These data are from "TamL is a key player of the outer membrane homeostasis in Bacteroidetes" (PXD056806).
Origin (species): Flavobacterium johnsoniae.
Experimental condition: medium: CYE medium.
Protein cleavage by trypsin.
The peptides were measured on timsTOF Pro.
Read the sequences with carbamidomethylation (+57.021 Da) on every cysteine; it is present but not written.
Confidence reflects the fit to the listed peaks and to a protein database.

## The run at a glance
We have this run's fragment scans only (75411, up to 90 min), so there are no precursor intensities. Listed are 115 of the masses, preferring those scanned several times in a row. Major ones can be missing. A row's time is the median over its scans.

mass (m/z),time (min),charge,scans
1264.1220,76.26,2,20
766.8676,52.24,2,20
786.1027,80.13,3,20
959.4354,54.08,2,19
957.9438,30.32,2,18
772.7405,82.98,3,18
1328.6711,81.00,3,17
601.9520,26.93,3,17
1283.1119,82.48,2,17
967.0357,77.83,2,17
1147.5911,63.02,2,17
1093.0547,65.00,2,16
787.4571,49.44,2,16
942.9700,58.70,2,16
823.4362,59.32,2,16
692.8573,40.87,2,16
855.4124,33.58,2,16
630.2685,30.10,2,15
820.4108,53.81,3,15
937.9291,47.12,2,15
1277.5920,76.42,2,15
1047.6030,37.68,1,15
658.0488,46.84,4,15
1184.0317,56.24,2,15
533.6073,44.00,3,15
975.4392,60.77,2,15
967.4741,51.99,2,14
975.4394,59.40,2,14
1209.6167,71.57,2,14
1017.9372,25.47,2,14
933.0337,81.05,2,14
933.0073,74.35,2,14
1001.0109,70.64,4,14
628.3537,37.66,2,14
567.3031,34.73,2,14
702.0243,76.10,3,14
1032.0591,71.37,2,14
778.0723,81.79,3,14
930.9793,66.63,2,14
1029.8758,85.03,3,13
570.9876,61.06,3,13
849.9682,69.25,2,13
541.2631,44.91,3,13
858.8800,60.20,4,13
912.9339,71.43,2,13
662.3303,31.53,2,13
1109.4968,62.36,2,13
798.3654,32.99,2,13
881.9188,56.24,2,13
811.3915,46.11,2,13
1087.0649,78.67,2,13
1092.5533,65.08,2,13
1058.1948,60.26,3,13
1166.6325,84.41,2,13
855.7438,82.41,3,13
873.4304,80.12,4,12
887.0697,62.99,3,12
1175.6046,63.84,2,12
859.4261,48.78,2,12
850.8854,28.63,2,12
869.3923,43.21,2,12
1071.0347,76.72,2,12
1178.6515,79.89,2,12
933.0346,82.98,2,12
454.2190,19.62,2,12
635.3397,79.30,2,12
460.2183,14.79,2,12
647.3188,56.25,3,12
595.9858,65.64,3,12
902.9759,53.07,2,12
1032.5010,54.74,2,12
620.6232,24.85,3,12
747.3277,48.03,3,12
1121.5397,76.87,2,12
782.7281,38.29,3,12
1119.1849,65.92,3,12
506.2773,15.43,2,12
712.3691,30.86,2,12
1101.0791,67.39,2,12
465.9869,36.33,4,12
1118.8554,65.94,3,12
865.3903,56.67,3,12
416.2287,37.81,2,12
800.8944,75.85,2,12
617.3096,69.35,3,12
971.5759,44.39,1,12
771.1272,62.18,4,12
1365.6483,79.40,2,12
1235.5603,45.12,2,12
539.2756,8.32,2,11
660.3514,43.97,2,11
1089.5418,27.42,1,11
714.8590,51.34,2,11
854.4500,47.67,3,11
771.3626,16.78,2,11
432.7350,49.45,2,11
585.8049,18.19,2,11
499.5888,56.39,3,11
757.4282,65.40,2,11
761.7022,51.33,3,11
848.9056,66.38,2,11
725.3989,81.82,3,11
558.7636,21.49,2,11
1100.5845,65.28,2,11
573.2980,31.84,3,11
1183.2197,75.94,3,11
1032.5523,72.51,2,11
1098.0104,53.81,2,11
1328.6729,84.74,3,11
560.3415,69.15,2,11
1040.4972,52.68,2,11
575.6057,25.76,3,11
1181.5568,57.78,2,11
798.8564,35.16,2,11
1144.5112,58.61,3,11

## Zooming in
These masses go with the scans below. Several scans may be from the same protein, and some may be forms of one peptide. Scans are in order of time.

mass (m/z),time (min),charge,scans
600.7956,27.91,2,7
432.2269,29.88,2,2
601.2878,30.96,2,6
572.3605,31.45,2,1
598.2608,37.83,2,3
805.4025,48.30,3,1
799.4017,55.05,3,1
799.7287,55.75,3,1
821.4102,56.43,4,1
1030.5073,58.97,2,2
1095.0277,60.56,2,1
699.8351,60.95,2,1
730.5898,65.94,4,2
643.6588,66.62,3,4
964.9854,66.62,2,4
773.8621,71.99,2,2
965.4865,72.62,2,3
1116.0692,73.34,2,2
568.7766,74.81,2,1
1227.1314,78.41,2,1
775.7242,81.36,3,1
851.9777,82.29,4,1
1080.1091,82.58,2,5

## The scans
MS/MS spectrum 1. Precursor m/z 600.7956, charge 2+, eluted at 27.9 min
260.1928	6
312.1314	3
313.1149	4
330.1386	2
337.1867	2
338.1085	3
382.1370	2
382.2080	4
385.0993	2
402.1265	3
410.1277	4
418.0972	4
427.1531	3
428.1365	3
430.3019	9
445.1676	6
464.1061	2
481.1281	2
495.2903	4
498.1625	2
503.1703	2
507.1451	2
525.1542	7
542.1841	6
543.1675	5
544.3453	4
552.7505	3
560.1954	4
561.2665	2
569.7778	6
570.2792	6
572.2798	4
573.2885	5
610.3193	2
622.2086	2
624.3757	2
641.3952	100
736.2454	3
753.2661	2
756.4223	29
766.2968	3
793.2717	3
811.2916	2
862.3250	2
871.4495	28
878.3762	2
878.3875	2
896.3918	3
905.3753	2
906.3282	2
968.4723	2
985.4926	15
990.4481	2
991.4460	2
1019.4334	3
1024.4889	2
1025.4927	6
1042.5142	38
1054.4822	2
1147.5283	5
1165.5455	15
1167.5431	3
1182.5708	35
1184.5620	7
Identified fragments: y6+ (641.3952) | y10+ (1042.5142) | y7+ (756.4223) | y8+ (871.4495) | y9+ (985.4926) | y4+ (430.3019) | b6-H2O+ (542.1841) | b5+ (445.1676) | y2+ (260.1928) | y10-NH3+ (1025.4927) | b6-NH3+ (543.1675) | y11++ (572.2798) | internal PNGL (382.2080) | b4-NH3+ (313.1149) | b6+ (560.1954) | y5+ (544.3453) | internal PNGLL (495.2903) | b5-NH3+ (428.1365) | internal GNDD (402.1265) | b4-H2O+ (312.1314) | b5-H2O+ (427.1531) | b9-NH3+ (811.2916) | y9-NH3+ (968.4723) | b11+ (1054.4822) | y6-NH3+ (624.3757) | y10-H2O+ (1024.4889) | b4+ (330.1386)
Call: GTGNDDPNGLLK
Match confidence: confident
Source protein: Starch-binding associating with outer membrane (SAMN05444388_101373, A0A1M5GES7)

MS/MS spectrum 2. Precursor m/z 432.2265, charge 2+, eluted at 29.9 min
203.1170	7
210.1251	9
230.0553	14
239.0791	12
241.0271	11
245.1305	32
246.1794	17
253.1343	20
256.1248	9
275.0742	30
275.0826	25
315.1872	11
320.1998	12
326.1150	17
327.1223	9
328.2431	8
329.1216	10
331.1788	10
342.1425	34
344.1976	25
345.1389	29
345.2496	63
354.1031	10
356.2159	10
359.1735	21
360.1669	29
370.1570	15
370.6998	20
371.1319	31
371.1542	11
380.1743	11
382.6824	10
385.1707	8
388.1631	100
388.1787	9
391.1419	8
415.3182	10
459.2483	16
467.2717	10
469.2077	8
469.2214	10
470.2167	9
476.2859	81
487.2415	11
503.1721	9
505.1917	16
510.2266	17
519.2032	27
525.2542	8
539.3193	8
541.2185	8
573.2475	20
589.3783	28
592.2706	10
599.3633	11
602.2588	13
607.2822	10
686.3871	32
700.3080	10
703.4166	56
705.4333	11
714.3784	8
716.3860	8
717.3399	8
Identified fragments: b3+ (388.1631) | y4+ (476.2859) | y3+ (345.2496) | y6+ (703.4166) | y6-NH3+ (686.3871) | internal IM (245.1305) | b3-NH3+ (371.1319) | a3+ (360.1669) | y5+ (589.3783) | b4+ (519.2032) | internal IMV (344.1976) | b2+ (275.0826) | internal NIM (359.1735) | y2+ (246.1794) | b3-H2O+ (370.1570) | b6-NH3+ (700.3080) | b6+ (717.3399)
Call: CNIMVVK
Match confidence: confident
Source protein: Starch-binding associating with outer membrane (SAMN05444388_101373, A0A1M5GES7)

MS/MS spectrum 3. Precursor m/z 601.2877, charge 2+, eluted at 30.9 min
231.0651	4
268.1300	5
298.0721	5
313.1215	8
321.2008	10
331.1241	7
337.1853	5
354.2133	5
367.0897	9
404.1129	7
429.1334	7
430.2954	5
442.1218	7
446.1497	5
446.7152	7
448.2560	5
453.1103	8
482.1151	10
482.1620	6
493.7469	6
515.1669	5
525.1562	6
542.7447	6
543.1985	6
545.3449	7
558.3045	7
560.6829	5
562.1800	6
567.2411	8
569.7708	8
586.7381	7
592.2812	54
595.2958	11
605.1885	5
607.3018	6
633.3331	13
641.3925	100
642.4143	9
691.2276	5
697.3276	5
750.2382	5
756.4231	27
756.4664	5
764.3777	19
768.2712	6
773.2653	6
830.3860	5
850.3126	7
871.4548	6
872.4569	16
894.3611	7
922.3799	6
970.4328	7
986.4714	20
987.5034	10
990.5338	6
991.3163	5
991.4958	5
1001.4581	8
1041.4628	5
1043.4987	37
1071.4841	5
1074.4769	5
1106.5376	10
Against scan 1, this peptide measures about 0.98 Da heavier. Shared peaks include scan 1's y4+, y6+, y7+ and y8+. Moved by the same mass: that scan's b4+ to 331.1241, b5+ to 446.1497, y9+ to 986.4714, y10+ to 1043.4987.
Identified fragments: y6+ (641.3925) | p-H2O++ (592.2812) | y10+ (1043.4987) | y7+ (756.4231) | y9+ (986.4714) | y6++ (321.2008) | b5-NH3+ (429.1334) | b4+ (331.1241) | y9++ (493.7469) | y8+ (871.4548) | y4+ (430.2954) | b5+ (446.1497)
Call: GTGN[+0.9840]DDPNGLLK
Match confidence: confident
Source protein: Starch-binding associating with outer membrane (SAMN05444388_101373, A0A1M5GES7)

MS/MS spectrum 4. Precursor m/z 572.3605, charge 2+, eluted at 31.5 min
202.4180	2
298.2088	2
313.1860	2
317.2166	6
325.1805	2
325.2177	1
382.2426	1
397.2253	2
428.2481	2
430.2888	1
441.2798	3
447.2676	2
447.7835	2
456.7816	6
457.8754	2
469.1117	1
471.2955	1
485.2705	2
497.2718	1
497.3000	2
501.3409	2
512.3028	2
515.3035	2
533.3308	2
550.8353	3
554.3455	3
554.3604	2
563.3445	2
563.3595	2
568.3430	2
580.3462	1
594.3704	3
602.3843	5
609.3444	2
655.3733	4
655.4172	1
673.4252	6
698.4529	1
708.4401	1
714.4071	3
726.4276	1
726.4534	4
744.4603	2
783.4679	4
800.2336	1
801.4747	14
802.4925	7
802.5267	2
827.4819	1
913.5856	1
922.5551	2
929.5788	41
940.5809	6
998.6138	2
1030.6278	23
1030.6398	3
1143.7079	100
Identified fragments: p+ (1143.7079) | y10+ (929.5788) | y11+ (1030.6278) | y9+ (801.4747) | b10+ (940.5809) | y3+ (317.2166) | y10-NH3++ (456.7816) | y7+ (673.4252) | y6+ (602.3843) | y8-H2O+ (726.4534) | y9-H2O+ (783.4679) | b8+ (714.4071) | p-H2O++ (563.3595) | y8+ (744.4603) | b7-H2O++ (313.1860) | b10-H2O+ (922.5551) | y5+ (501.3409) | b3-H2O+ (325.2177) | b5+ (471.2955) | b4-H2O+ (382.2426) | y7-H2O+ (655.4172)
Call: LTKGAATALLGK
Match confidence: confident
Source protein: Starch-binding associating with outer membrane (SAMN05444388_101373, A0A1M5GES7)

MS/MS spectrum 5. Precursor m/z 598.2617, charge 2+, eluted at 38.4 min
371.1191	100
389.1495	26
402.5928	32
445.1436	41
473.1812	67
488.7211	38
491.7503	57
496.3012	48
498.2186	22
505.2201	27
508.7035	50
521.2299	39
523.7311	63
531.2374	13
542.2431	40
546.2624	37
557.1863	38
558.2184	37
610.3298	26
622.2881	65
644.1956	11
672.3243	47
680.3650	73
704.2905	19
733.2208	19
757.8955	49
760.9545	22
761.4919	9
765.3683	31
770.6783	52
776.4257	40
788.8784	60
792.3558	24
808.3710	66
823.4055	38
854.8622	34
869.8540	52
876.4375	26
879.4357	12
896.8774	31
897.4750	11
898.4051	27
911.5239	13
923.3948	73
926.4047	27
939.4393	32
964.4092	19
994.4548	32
Identified fragments: b4-NH3+ (371.1191) | y7+ (923.3948) | internal DWGN (473.1812) | y6+ (808.3710) | y5+ (622.2881) | y8-H2O++ (488.7211) | y8+ (994.4548) | internal WGNF (505.2201)
Call: SNADWGNFER
Match confidence: probable
Source protein: Starch-binding associating with outer membrane (SAMN05444388_101373, A0A1M5GES7)

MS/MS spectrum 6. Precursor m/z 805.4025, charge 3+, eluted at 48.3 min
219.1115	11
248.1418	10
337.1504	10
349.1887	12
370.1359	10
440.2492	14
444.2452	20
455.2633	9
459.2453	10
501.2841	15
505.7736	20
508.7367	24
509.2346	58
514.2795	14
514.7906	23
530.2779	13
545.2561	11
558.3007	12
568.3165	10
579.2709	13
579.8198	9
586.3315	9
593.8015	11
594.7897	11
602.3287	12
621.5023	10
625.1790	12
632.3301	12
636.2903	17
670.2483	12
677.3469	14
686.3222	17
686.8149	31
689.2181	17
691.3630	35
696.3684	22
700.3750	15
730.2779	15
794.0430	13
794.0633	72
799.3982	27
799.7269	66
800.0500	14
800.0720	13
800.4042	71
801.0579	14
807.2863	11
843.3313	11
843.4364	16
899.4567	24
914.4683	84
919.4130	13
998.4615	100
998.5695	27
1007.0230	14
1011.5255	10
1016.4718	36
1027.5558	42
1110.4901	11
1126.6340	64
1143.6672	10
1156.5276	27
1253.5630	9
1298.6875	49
Identified fragments: y10-H2O+ (998.4615) | b9+ (914.4683) | p-NH3+++ (799.7269) | b11+ (1126.6340) | b10+ (1027.5558) | y10+ (1016.4718) | b14-NH3++ (691.3630) | p-H2O+++ (799.3982) | y12-H2O+ (1156.5276) | b19++ (899.4567) | y10++ (508.7367) | b7+ (696.3684) | b10-NH3++ (505.7736) | y6-H2O+ (686.3222) | y13-NH3++ (636.2903) | b8+ (843.4364) | b10++ (514.2795) | y9+ (919.4130) | y3-H2O+ (349.1887) | internal FA (219.1115) | b6+ (568.3165)
Call: KPEAAAQFALVNGTPGGTSSYGYK
Match confidence: probable
Source protein: Starch-binding associating with outer membrane (SAMN05444388_101373, A0A1M5GES7)

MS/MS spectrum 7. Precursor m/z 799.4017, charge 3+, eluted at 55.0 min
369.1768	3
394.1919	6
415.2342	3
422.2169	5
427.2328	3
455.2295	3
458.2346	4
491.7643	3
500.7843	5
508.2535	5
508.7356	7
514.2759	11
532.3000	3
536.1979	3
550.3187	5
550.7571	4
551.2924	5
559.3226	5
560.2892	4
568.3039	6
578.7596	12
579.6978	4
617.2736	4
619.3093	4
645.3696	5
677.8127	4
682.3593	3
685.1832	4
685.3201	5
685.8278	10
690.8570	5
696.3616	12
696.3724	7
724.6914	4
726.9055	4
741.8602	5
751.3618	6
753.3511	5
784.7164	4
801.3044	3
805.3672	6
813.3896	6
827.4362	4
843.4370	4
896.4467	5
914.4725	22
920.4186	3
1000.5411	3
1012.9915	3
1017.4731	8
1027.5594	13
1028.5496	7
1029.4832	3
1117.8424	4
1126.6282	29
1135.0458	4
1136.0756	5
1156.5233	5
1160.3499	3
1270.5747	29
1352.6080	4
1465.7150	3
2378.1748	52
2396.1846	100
Identified fragments: p+ (2396.1846) | y13+ (1270.5747) | b11+ (1126.6282) | b9+ (914.4725) | b10+ (1027.5594) | y12++ (578.7596) | b10++ (514.2759) | y10++ (508.7356) | b7+ (696.3724) | b6+ (568.3039) | y7+ (805.3672) | y7-H2O++ (394.1919) | b14++ (690.8570) | b9-H2O+ (896.4467) | y12+ (1156.5233) | b8++ (422.2169) | y15++ (741.8602) | y14++ (685.3201) | b6-NH3+ (551.2924) | y14-NH3+ (1352.6080) | b8+ (843.4370) | internal PEAA (369.1768) | b14-NH3++ (682.3593) | y21-NH3++ (1012.9915) | y15-NH3+ (1465.7150)
Call: KPEAAAQFALVNGT[-18.0106]PGGTSSYGYK
Match confidence: possible
Source protein: Starch-binding associating with outer membrane (SAMN05444388_101373, A0A1M5GES7), if the peptide is right

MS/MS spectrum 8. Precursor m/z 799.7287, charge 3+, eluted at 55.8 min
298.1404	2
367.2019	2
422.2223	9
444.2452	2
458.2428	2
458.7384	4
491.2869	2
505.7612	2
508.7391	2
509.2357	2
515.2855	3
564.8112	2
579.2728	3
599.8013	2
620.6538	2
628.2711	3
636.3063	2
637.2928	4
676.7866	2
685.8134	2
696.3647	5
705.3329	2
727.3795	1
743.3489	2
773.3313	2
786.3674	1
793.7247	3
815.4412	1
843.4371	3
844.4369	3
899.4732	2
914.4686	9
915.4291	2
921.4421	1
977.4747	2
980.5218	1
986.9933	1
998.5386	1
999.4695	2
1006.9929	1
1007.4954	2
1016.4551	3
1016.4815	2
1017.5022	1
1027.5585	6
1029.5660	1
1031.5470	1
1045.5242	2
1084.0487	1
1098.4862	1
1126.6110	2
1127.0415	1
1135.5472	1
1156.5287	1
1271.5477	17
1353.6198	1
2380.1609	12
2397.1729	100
Identified fragments: p+ (2397.1729) | y13+ (1271.5477) | b9+ (914.4686) | b8++ (422.2223) | b10+ (1027.5585) | b7+ (696.3647) | p-H2O+++ (793.7247) | b8+ 13C (844.4369) | b8+ (843.4371) | y14++ (685.8134) | y3+ (367.2019) | y20-H2O++ (977.4747) | internal PEA (298.1404) | y18++ (915.4291) | b21-NH3++ (1007.4954) | y10+ (1016.4815) | y10++ (508.7391) | b11+ (1126.6110) | b10-NH3++ (505.7612) | b21-H2O++ (1006.9929) | y12-H2O+ (1156.5287) | a8+ (815.4412) | y14-NH3+ (1353.6198)
Call: KPEAAAQFALVN[-17.0265]GTPGGTSSYGYK
Match confidence: possible
Source protein: Starch-binding associating with outer membrane (SAMN05444388_101373, A0A1M5GES7), if the peptide is right

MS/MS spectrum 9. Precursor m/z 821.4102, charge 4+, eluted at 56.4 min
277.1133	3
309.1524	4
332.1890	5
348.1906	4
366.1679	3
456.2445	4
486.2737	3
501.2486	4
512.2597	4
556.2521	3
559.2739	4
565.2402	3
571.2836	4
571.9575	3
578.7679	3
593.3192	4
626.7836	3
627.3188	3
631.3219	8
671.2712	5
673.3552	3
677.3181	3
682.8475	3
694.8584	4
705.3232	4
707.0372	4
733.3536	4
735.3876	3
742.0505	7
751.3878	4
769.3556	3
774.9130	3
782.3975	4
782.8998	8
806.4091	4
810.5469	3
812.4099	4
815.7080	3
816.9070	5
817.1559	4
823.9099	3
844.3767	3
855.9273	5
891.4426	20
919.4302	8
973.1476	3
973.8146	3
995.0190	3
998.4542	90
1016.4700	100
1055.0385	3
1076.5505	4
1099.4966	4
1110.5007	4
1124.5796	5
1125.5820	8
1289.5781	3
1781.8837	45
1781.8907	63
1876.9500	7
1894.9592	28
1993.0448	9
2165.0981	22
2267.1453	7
Identified fragments: y10+ (1016.4700) | y10-H2O+ (998.4542) | b16+ (1781.8837) | b17+ (1894.9592) | b16++ (891.4426) | y9+ (919.4302) | b14++ 13C (782.8998) | b21+ (2267.1453) | b17-H2O+ (1876.9500) | b15++ (855.9273) | p-H2O++++ (816.9070) | b9-NH3+ (1076.5505) | b14++ (782.3975) | b3+ (348.1906) | p-NH3++++ (817.1559) | y5++ (309.1524) | y11-H2O+ (1099.4966) | b19++ (1055.0385) | y12-H2O++ (578.7679) | y13+ (1289.5781) | b12++ (682.8475) | y8-H2O+ (844.3767)
Call: AYLYDNKKPEAAAQFALVN[+0.9840]GTPGGTSSYGYK
Match confidence: likely
Runners-up: AYLYDNKKPEAAAQFALVNGTPGGTSSYGYK isolated at M+1 - unlikely
Either deamidation, or the instrument picked a heavier isotope.
Source protein: Starch-binding associating with outer membrane (SAMN05444388_101373, A0A1M5GES7)

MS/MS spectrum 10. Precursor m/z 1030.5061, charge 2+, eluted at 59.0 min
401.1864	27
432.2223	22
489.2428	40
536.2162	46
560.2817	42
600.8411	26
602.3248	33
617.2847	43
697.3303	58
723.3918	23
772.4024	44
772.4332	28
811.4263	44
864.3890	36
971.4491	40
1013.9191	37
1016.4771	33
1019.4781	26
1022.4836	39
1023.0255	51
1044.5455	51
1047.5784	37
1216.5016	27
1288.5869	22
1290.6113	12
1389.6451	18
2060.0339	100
Relative to scan 6, this peptide measures about 354.19 Da lighter. Recurring here: that scan's y10+. Moved by the same mass: that scan's b8+ to 489.2428 (b5+ here), b9+ to 560.2817 (b6+ here), b11+ to 772.4332 (b8+ here).
Identified fragments: b11+ (1044.5455) | y5+ (617.2847) | b6+ (560.2817) | b5+ (489.2428) | y10+ (1016.4771) | b8+ (772.4332) | y13+ (1288.5869)
Call: AAAQFALVNGTPGGTSSYGYK
Match confidence: probable
Source protein: Starch-binding associating with outer membrane (SAMN05444388_101373, A0A1M5GES7)

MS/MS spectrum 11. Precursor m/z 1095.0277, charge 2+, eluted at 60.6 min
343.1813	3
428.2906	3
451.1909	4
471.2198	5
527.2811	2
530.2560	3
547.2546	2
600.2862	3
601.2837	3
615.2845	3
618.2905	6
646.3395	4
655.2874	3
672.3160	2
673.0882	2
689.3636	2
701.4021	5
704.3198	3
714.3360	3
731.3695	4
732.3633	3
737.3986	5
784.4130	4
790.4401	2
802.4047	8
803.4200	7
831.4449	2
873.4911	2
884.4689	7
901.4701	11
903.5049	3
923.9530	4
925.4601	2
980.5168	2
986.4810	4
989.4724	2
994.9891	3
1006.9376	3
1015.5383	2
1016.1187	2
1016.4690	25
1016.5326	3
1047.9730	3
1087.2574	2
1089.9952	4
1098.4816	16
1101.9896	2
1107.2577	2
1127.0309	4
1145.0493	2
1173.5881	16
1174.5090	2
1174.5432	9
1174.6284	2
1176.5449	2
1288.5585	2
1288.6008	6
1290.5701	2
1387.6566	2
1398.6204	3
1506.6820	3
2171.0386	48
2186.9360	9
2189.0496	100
Compared with scan 10, this peptide measures about 129.04 Da heavier. Recurring here: that scan's y10+ and y13+. Moved by the same mass: that scan's b5+ to 618.2905 (b6+ here), b8+ to 901.4701 (b9+ here), b11+ to 1173.5881 (b12+ here).
Identified fragments: p+ (2189.0496) | y10+ (1016.4690) | b12+ (1173.5881) | b9+ (901.4701) | y12+ (1174.5432) | b8+ (802.4047) | b9-NH3+ (884.4689) | y13+ (1288.6008) | b6+ (618.2905) | b5+ (471.2198) | b8-H2O+ (784.4130) | y18++ (923.9530) | y20-NH3++ (986.4810) | y20++ (994.9891) | y6+ (704.3198) | b6-H2O+ (600.2862) | y4+ (530.2560) | y14+ (1387.6566) | b10+ (1015.5383)
Call: EAAAQFALVNGTPGGTSSYGYK
Match confidence: probable
Source protein: Starch-binding associating with outer membrane (SAMN05444388_101373, A0A1M5GES7)

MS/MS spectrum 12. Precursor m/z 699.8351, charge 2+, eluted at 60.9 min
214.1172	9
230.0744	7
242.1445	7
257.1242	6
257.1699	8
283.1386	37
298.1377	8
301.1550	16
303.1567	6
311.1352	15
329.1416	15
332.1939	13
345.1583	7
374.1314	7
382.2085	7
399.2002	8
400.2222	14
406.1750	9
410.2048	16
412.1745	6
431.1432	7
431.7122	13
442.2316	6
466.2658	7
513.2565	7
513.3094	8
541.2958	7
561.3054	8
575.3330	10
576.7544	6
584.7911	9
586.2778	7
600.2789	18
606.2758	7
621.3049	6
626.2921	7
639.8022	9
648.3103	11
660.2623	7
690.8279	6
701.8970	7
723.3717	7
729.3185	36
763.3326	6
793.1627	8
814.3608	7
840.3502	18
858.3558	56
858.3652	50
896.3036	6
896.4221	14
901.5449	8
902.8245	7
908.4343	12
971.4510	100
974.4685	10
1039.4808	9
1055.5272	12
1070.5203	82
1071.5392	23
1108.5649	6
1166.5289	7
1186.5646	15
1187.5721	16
Identified fragments: y7+ (971.4510) | y8+ (1070.5203) | y6+ (858.3652) | y5+ (729.3185) | y4+ (600.2789) | y6-H2O+ (840.3502) | b5-H2O+ (410.2048) | b4+ (329.1416) | b4-H2O+ (311.1352) | b6+ (541.2958) | b3+ (230.0744) | p-H2O++ (690.8279)
Call: GDGVVLEQ[+0.9840]DFYR
Match confidence: confident
Source protein: Starch-binding associating with outer membrane (SAMN05444388_101373, A0A1M5GES7)

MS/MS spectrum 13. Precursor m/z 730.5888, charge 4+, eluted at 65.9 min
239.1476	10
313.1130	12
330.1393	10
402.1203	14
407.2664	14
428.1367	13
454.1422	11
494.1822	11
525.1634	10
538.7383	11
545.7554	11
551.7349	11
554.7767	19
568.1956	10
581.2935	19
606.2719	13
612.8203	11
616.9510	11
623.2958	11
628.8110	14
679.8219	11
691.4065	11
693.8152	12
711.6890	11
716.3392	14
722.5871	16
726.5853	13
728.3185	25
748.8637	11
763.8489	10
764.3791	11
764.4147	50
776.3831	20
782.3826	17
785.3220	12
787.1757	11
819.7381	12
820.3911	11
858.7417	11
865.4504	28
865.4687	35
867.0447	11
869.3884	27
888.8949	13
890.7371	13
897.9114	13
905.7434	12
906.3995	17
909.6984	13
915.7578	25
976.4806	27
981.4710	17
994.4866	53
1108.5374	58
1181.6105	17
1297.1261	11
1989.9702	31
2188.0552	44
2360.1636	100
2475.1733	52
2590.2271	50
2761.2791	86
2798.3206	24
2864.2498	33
Compared with scan 1, this peptide measures about 1718.75 Da heavier. Shared peaks include that scan's b4+. Moved by the same mass: scan 1's y6+ to 2360.1636 (y20+ here), y7+ to 2475.1733 (y21+ here), y8+ to 2590.2271 (y22+ here), y10+ to 2761.2791 (y24+ here).
Identified fragments: y20+ (2360.1636) | y24+ (2761.2791) | y9+ (1108.5374) | y8+ (994.4866) | y21+ (2475.1733) | y22+ (2590.2271) | y6+ (764.4147) | y7+ (865.4504) | y14++ (869.3884) | y8-H2O+ (976.4806) | y12-H2O++ (728.3185) | y9++ (554.7767) | b17++ (906.3995) | y16-NH3++ (981.4710) | y3+ (407.2664) | y25++++ (716.3392) | b5-NH3+ (428.1367) | b17-NH3++ (897.9114) | b4-NH3+ (313.1130) | y11++ (679.8219) | b4+ (330.1393)
Call: GTGNDDPNGLLKYTDSYNETGYHFIK
Match confidence: probable
Source protein: Starch-binding associating with outer membrane (SAMN05444388_101373, A0A1M5GES7)

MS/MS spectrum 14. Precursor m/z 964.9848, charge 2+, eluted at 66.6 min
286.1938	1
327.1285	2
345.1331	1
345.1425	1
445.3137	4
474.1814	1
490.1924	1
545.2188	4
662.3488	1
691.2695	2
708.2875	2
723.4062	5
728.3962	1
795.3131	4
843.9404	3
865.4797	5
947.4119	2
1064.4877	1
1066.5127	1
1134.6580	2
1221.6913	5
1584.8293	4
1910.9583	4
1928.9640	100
Identified fragments: p+ (1928.9640) | y12+ (1221.6913) | y6+ (723.4062) | y8+ (865.4797) | y15+ (1584.8293) | b7+ (795.3131) | y4+ (445.3137) | b5+ (545.2188) | b6+ (708.2875) | b9-H2O+ (947.4119) | b6-NH3+ (691.2695) | b3-H2O+ (327.1285) | y11+ (1134.6580) | b10+ (1064.4877) | b3+ (345.1425) | y14++ (728.3962) | b4+ (474.1814)
Call: NETEAYSGLVAAYDKLGK
Match confidence: probable
Source protein: Starch-binding associating with outer membrane (SAMN05444388_101373, A0A1M5GES7)

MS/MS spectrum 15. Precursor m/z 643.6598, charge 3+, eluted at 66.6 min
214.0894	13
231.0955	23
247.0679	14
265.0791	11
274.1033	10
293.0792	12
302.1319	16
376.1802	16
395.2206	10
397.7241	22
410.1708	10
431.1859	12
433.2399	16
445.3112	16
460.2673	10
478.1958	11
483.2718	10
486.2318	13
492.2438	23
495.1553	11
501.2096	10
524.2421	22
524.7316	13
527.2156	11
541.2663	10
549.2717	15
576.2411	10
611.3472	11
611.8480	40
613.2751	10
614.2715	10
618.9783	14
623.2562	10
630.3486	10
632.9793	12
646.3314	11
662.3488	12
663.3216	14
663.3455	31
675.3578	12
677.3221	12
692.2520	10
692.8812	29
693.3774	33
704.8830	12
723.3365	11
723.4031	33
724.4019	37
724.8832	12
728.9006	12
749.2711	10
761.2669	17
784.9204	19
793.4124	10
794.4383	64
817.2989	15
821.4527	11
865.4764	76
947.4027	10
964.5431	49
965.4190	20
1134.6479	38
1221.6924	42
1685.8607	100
The same neutral mass as scan 14, at another charge and at about the same time. Recurring here: scan 14's y4+, y6+, y8+, y11+ and y12+.
Identified fragments: y16+ (1685.8607) | y8+ (865.4764) | y7+ (794.4383) | y9+ (964.5431) | y12+ (1221.6924) | y11+ (1134.6479) | y6+ (723.4031) | y13++ 13C (693.3774) | y13++ (692.8812) | internal ET (231.0955) | y7++ (397.7241) | b9+ (965.4190) | y4+ (445.3112) | y8++ (433.2399) | internal TEA (302.1319) | y12++ (611.3472) | b5-H2O+ (527.2156) | b9-H2O+ (947.4027)
Call: NETEAYSGLVAAYDKLGK
Match confidence: confident
Source protein: Starch-binding associating with outer membrane (SAMN05444388_101373, A0A1M5GES7)

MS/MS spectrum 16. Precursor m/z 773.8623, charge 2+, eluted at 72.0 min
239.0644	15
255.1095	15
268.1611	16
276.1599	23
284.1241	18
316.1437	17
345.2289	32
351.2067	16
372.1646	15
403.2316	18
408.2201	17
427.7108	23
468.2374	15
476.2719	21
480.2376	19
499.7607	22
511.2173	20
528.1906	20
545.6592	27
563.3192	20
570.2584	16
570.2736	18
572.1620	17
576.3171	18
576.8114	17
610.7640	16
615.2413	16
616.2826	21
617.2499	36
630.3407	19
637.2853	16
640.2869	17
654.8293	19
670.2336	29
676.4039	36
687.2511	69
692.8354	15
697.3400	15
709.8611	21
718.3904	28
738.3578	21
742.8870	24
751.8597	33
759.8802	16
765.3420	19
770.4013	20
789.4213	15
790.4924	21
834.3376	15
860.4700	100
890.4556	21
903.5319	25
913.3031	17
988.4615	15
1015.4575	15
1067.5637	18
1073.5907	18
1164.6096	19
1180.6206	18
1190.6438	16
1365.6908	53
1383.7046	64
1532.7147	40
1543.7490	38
Identified fragments: y8+ (860.4700) | b7+ (687.2511) | y3+ (345.2289) | b7-NH3+ (670.2336) | y6+ (718.3904) | y4+ (476.2719) | p-NH3++ (765.3420) | y10+ (1073.5907) | y7+ (789.4213)
Call: GDDEGNVAAQ[+0.9840]LMGIR
Match confidence: likely
Source protein: Starch-binding associating with outer membrane (SAMN05444388_101373, A0A1M5GES7), if the peptide is right

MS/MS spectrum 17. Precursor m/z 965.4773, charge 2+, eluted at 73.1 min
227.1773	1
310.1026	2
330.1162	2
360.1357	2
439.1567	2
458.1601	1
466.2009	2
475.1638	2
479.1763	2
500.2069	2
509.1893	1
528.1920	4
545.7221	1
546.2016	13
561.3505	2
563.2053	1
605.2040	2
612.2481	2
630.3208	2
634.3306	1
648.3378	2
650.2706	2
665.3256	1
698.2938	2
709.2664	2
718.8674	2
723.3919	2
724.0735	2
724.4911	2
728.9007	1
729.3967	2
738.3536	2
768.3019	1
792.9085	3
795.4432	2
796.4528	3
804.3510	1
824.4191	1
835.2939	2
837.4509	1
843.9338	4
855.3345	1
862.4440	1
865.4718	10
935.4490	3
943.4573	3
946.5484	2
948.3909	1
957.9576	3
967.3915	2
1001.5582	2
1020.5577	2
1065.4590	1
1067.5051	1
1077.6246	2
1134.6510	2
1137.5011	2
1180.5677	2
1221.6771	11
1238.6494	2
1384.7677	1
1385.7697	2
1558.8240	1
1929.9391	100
Against scan 15, this peptide measures about 0.98 Da heavier. Shared peaks include that scan's y6+, y8+, y11+ and y12+.
Identified fragments: p+ (1929.9391) | b5+ (546.2016) | y12+ (1221.6771) | y8+ (865.4718) | b5-H2O+ (528.1920) | y15++ (792.9085) | b6+ (709.2664) | y11+ (1134.6510) | y10+ (1077.6246) | b8-H2O+ (835.2939) | b4+ (475.1638) | y6+ (723.3919) | internal ETE (360.1357) | y9-H2O+ (946.5484) | b9-H2O+ (948.3909) | b10+ (1065.4590) | y13+ (1384.7677)
Call: N[+0.9840]ETEAYSGLVAAYDKLGK
Match confidence: probable
Source protein: Starch-binding associating with outer membrane (SAMN05444388_101373, A0A1M5GES7)

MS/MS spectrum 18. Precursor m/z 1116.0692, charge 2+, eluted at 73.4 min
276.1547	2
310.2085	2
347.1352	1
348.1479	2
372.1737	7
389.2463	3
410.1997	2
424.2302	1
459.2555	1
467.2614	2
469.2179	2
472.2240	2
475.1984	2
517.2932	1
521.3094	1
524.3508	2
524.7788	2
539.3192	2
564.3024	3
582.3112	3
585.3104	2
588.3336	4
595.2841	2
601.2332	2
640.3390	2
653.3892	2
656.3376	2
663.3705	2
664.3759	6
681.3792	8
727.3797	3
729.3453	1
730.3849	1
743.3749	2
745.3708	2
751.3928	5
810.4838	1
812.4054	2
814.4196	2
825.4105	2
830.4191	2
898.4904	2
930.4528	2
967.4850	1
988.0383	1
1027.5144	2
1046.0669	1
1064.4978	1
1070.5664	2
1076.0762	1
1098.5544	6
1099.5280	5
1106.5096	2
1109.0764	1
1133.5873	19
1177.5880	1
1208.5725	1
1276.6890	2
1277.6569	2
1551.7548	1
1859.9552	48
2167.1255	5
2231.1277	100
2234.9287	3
Identified fragments: p+ (2231.1277) | y17+ (1859.9552) | y10+ (1133.5873) | b6+ (681.3792) | b3+ (372.1737) | b10+ (1098.5544) | y6+ (751.3928) | y5+ (588.3336) | y3+ (389.2463) | b5+ (582.3112) | b5-H2O+ (564.3024) | y15++ (825.4105) | b9+ (1027.5144) | a6+ (653.3892) | y2+ (276.1547) | internal PLVM[+15.9949]QA (656.3376) | b6-H2O+ (663.3705) | y4+ (517.2932) | internal M[+15.9949]QA (347.1352) | b11-H2O+ (1177.5880)
Call: EEIPLVM[+15.9949]QAAPADVYAQIEK
Match confidence: confident
Source protein: Starch-binding associating with outer membrane (SAMN05444388_101373, A0A1M5GES7)

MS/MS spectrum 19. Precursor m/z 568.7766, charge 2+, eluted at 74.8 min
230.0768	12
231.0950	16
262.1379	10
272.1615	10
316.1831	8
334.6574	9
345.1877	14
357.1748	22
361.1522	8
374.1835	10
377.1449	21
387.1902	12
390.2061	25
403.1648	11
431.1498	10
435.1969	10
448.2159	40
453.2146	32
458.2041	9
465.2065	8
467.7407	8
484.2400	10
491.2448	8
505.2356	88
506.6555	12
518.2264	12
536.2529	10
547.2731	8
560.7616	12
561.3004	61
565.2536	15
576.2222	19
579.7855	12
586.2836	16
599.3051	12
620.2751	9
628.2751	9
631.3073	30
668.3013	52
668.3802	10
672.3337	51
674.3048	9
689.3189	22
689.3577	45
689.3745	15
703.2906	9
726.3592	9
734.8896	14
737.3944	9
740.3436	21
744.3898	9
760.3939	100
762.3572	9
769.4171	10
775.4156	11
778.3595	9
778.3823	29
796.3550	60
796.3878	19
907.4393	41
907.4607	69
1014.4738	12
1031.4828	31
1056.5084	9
Identified fragments: y6+ (760.3939) | y7+ (907.4607) | y4+ (561.3004) | y5-NH3+ (672.3337) | y5+ (689.3577) | y3+ (448.2159) | b6+ (689.3189) | b3+ (377.1449) | b2+ (230.0768) | b4-NH3+ (431.1498) | y2+ (262.1379)
Call: DNFAQLWDK
Match confidence: probable
Source protein: Starch-binding associating with outer membrane (SAMN05444388_101373, A0A1M5GES7)

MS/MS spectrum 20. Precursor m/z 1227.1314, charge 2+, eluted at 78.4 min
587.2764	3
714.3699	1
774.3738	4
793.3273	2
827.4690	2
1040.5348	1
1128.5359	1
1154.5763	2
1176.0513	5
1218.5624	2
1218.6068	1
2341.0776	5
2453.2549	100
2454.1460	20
Identified fragments: p+ (2453.2549) | b9+ (827.4690) | y22-NH3++ (1154.5763) | b8+ (714.3699) | p-NH3++ (1218.6068)
Call: KEAGVTAGLPDYINGWGFMVVTK
Match confidence: possible
Source protein: Starch-binding associating with outer membrane (SAMN05444388_101373, A0A1M5GES7), if the peptide is right

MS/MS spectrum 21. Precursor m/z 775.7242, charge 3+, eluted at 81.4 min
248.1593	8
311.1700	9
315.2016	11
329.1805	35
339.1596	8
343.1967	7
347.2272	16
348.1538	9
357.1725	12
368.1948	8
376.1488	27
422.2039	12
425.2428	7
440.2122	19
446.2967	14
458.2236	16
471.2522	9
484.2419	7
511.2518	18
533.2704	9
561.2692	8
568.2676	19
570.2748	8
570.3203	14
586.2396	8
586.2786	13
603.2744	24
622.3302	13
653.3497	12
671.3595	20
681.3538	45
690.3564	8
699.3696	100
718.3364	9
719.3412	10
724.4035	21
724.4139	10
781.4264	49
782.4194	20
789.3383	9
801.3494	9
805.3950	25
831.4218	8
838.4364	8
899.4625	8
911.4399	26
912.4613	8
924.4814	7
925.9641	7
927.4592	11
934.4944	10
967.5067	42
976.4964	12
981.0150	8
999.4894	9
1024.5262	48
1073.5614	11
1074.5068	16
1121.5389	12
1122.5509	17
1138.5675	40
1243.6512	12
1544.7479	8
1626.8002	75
Identified fragments: b8+ (699.3696) | y14+ (1626.8002) | y7+ (781.4264) | y9+ (1024.5262) | b8-H2O+ (681.3538) | y8+ (967.5067) | y10+ (1138.5675) | a4+ (329.1805) | internal PDY (376.1488) | b10+ (911.4399) | y14-NH3++ (805.3950) | internal PDYIN (603.2744) | y6+ (724.4035) | b5-H2O+ (440.2122) | b7-H2O+ (568.2676) | b6-H2O+ (511.2518) | b11+ (1074.5068) | b5+ (458.2236) | y3+ (347.2272) | y4+ (446.2967) | b7+ (586.2786) | y18-NH3++ (976.4964) | y10-NH3+ (1121.5389) | b4+ (357.1725) | y2+ (248.1593) | b15+ (1544.7479) | b4-H2O+ (339.1596) | y10-NH3++ (561.2692) | internal TAGL (343.1967) | y17-NH3++ (925.9641)
Call: EAGVTAGLPDYINGWGFMVVTK
Match confidence: confident
Source protein: Starch-binding associating with outer membrane (SAMN05444388_101373, A0A1M5GES7)

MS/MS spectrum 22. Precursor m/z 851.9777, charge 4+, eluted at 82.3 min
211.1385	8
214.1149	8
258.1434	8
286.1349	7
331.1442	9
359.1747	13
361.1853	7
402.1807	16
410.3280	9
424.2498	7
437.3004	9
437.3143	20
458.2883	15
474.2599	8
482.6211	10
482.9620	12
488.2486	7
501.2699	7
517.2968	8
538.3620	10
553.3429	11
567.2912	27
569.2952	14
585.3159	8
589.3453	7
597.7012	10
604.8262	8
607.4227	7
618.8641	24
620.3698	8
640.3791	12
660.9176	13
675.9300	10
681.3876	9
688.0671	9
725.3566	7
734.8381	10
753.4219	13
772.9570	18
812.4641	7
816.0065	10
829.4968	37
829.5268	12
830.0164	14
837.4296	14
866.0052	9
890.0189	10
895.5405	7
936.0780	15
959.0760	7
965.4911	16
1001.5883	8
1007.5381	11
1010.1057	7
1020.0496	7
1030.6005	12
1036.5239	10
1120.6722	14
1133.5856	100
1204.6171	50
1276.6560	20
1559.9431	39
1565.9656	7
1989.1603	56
Identified fragments: y10+ (1133.5856) | y11+ (1204.6171) | y10++ (567.2912) | internal PLIL (437.3143) | b14-NH3++ (772.9570) | internal MQAA (402.1807) | y8+ (965.4911) | b17++ (936.0780) | internal VMQ (359.1747) | internal PLILT (538.3620) | y9+ (1036.5239) | internal MQA (331.1442) | b18++ (1001.5883) | b2+ (214.1149) | y2-H2O+ (258.1434) | y4+ (517.2968) | b4+ (424.2498)
Call: NVPLILTPLTKEEIPLVMQAAPADVYAQIEK
Match confidence: probable
Source protein: Starch-binding associating with outer membrane (SAMN05444388_101373, A0A1M5GES7)

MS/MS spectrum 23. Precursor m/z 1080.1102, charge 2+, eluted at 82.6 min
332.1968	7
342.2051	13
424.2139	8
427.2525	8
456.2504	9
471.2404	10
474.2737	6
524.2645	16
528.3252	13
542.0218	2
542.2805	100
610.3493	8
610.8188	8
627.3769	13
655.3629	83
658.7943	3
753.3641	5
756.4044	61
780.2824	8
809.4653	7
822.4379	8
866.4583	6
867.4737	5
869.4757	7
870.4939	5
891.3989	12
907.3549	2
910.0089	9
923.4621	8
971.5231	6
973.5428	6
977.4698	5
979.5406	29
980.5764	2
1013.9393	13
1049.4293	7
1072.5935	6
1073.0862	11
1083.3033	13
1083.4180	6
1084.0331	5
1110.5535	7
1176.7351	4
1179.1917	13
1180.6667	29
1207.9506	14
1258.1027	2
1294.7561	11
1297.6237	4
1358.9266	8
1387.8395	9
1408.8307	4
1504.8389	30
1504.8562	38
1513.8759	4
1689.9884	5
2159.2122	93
Identified fragments: b5+ (542.2805) | p+ (2159.2122) | b6+ (655.3629) | y7+ (756.4044) | y14+ (1504.8562) | b9+ (979.5406) | y11+ (1180.6667) | b5-H2O+ (524.2645) | b3+ (342.2051) | b4+ (471.2404) | y4-H2O+ (456.2504) | internal LIEA (427.2525) | y15++ (809.4653) | y8+ (869.4757) | b8+ (866.4583) | y4+ (474.2737)
Call: DLIEAIPNLPITLPANELGR
Match confidence: probable
Source protein: Starch-binding associating with outer membrane (SAMN05444388_101373, A0A1M5GES7)

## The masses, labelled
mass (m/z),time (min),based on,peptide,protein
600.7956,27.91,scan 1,GTGNDDPNGLLK,Starch-binding associating with outer membrane (A0A1M5GES7)
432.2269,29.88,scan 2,CNIMVVK,Starch-binding associating with outer membrane (A0A1M5GES7)
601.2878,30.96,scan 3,GTGN[+0.9840]DDPNGLLK,Starch-binding associating with outer membrane (A0A1M5GES7)
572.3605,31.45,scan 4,LTKGAATALLGK,Starch-binding associating with outer membrane (A0A1M5GES7)
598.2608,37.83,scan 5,SNADWGNFER,Starch-binding associating with outer membrane (A0A1M5GES7)
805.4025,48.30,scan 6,KPEAAAQFALVNGTPGGTSSYGYK,Starch-binding associating with outer membrane (A0A1M5GES7)
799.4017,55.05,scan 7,KPEAAAQFALVNGT[-18.0106]PGGTSSYGYK (only a guess),"Starch-binding associating with outer membrane (A0A1M5GES7), if the peptide is right"
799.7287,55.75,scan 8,KPEAAAQFALVN[-17.0265]GTPGGTSSYGYK (only a guess),"Starch-binding associating with outer membrane (A0A1M5GES7), if the peptide is right"
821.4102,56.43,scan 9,AYLYDNKKPEAAAQFALVN[+0.9840]GTPGGTSSYGYK (uncertain),Starch-binding associating with outer membrane (A0A1M5GES7)
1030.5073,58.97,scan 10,AAAQFALVNGTPGGTSSYGYK,Starch-binding associating with outer membrane (A0A1M5GES7)
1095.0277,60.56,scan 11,EAAAQFALVNGTPGGTSSYGYK,Starch-binding associating with outer membrane (A0A1M5GES7)
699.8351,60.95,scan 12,GDGVVLEQ[+0.9840]DFYR,Starch-binding associating with outer membrane (A0A1M5GES7)
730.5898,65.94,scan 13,GTGNDDPNGLLKYTDSYNETGYHFIK,Starch-binding associating with outer membrane (A0A1M5GES7)
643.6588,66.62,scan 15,NETEAYSGLVAAYDKLGK,Starch-binding associating with outer membrane (A0A1M5GES7)
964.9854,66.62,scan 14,NETEAYSGLVAAYDKLGK,Starch-binding associating with outer membrane (A0A1M5GES7)
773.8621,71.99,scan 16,GDDEGNVAAQ[+0.9840]LMGIR (uncertain),"Starch-binding associating with outer membrane (A0A1M5GES7), if the peptide is right"
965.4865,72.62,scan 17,N[+0.9840]ETEAYSGLVAAYDKLGK,Starch-binding associating with outer membrane (A0A1M5GES7)
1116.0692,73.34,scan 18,EEIPLVM[+15.9949]QAAPADVYAQIEK,Starch-binding associating with outer membrane (A0A1M5GES7)
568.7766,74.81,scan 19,DNFAQLWDK,Starch-binding associating with outer membrane (A0A1M5GES7)
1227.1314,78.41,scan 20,KEAGVTAGLPDYINGWGFMVVTK (uncertain),"Starch-binding associating with outer membrane (A0A1M5GES7), if the peptide is right"
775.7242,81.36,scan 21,EAGVTAGLPDYINGWGFMVVTK,Starch-binding associating with outer membrane (A0A1M5GES7)
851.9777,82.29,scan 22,NVPLILTPLTKEEIPLVMQAAPADVYAQIEK,Starch-binding associating with outer membrane (A0A1M5GES7)
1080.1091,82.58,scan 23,DLIEAIPNLPITLPANELGR,Starch-binding associating with outer membrane (A0A1M5GES7)

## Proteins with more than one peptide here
- Scans 1, 2, 3, 4, 5, 6, 9, 10, 11, 12, 13, 14, 15, 17, 18, 19, 21, 22 and 23: 16 peptides of Starch-binding associating with outer membrane (SAMN05444388_101373, A0A1M5GES7). These scans cover residues 32-61, 122-128, 163-256, 259-267, 285-294, 315-336 and 360-385 of its 511 residues. Scans 7, 8, 16 and 20 may belong here too.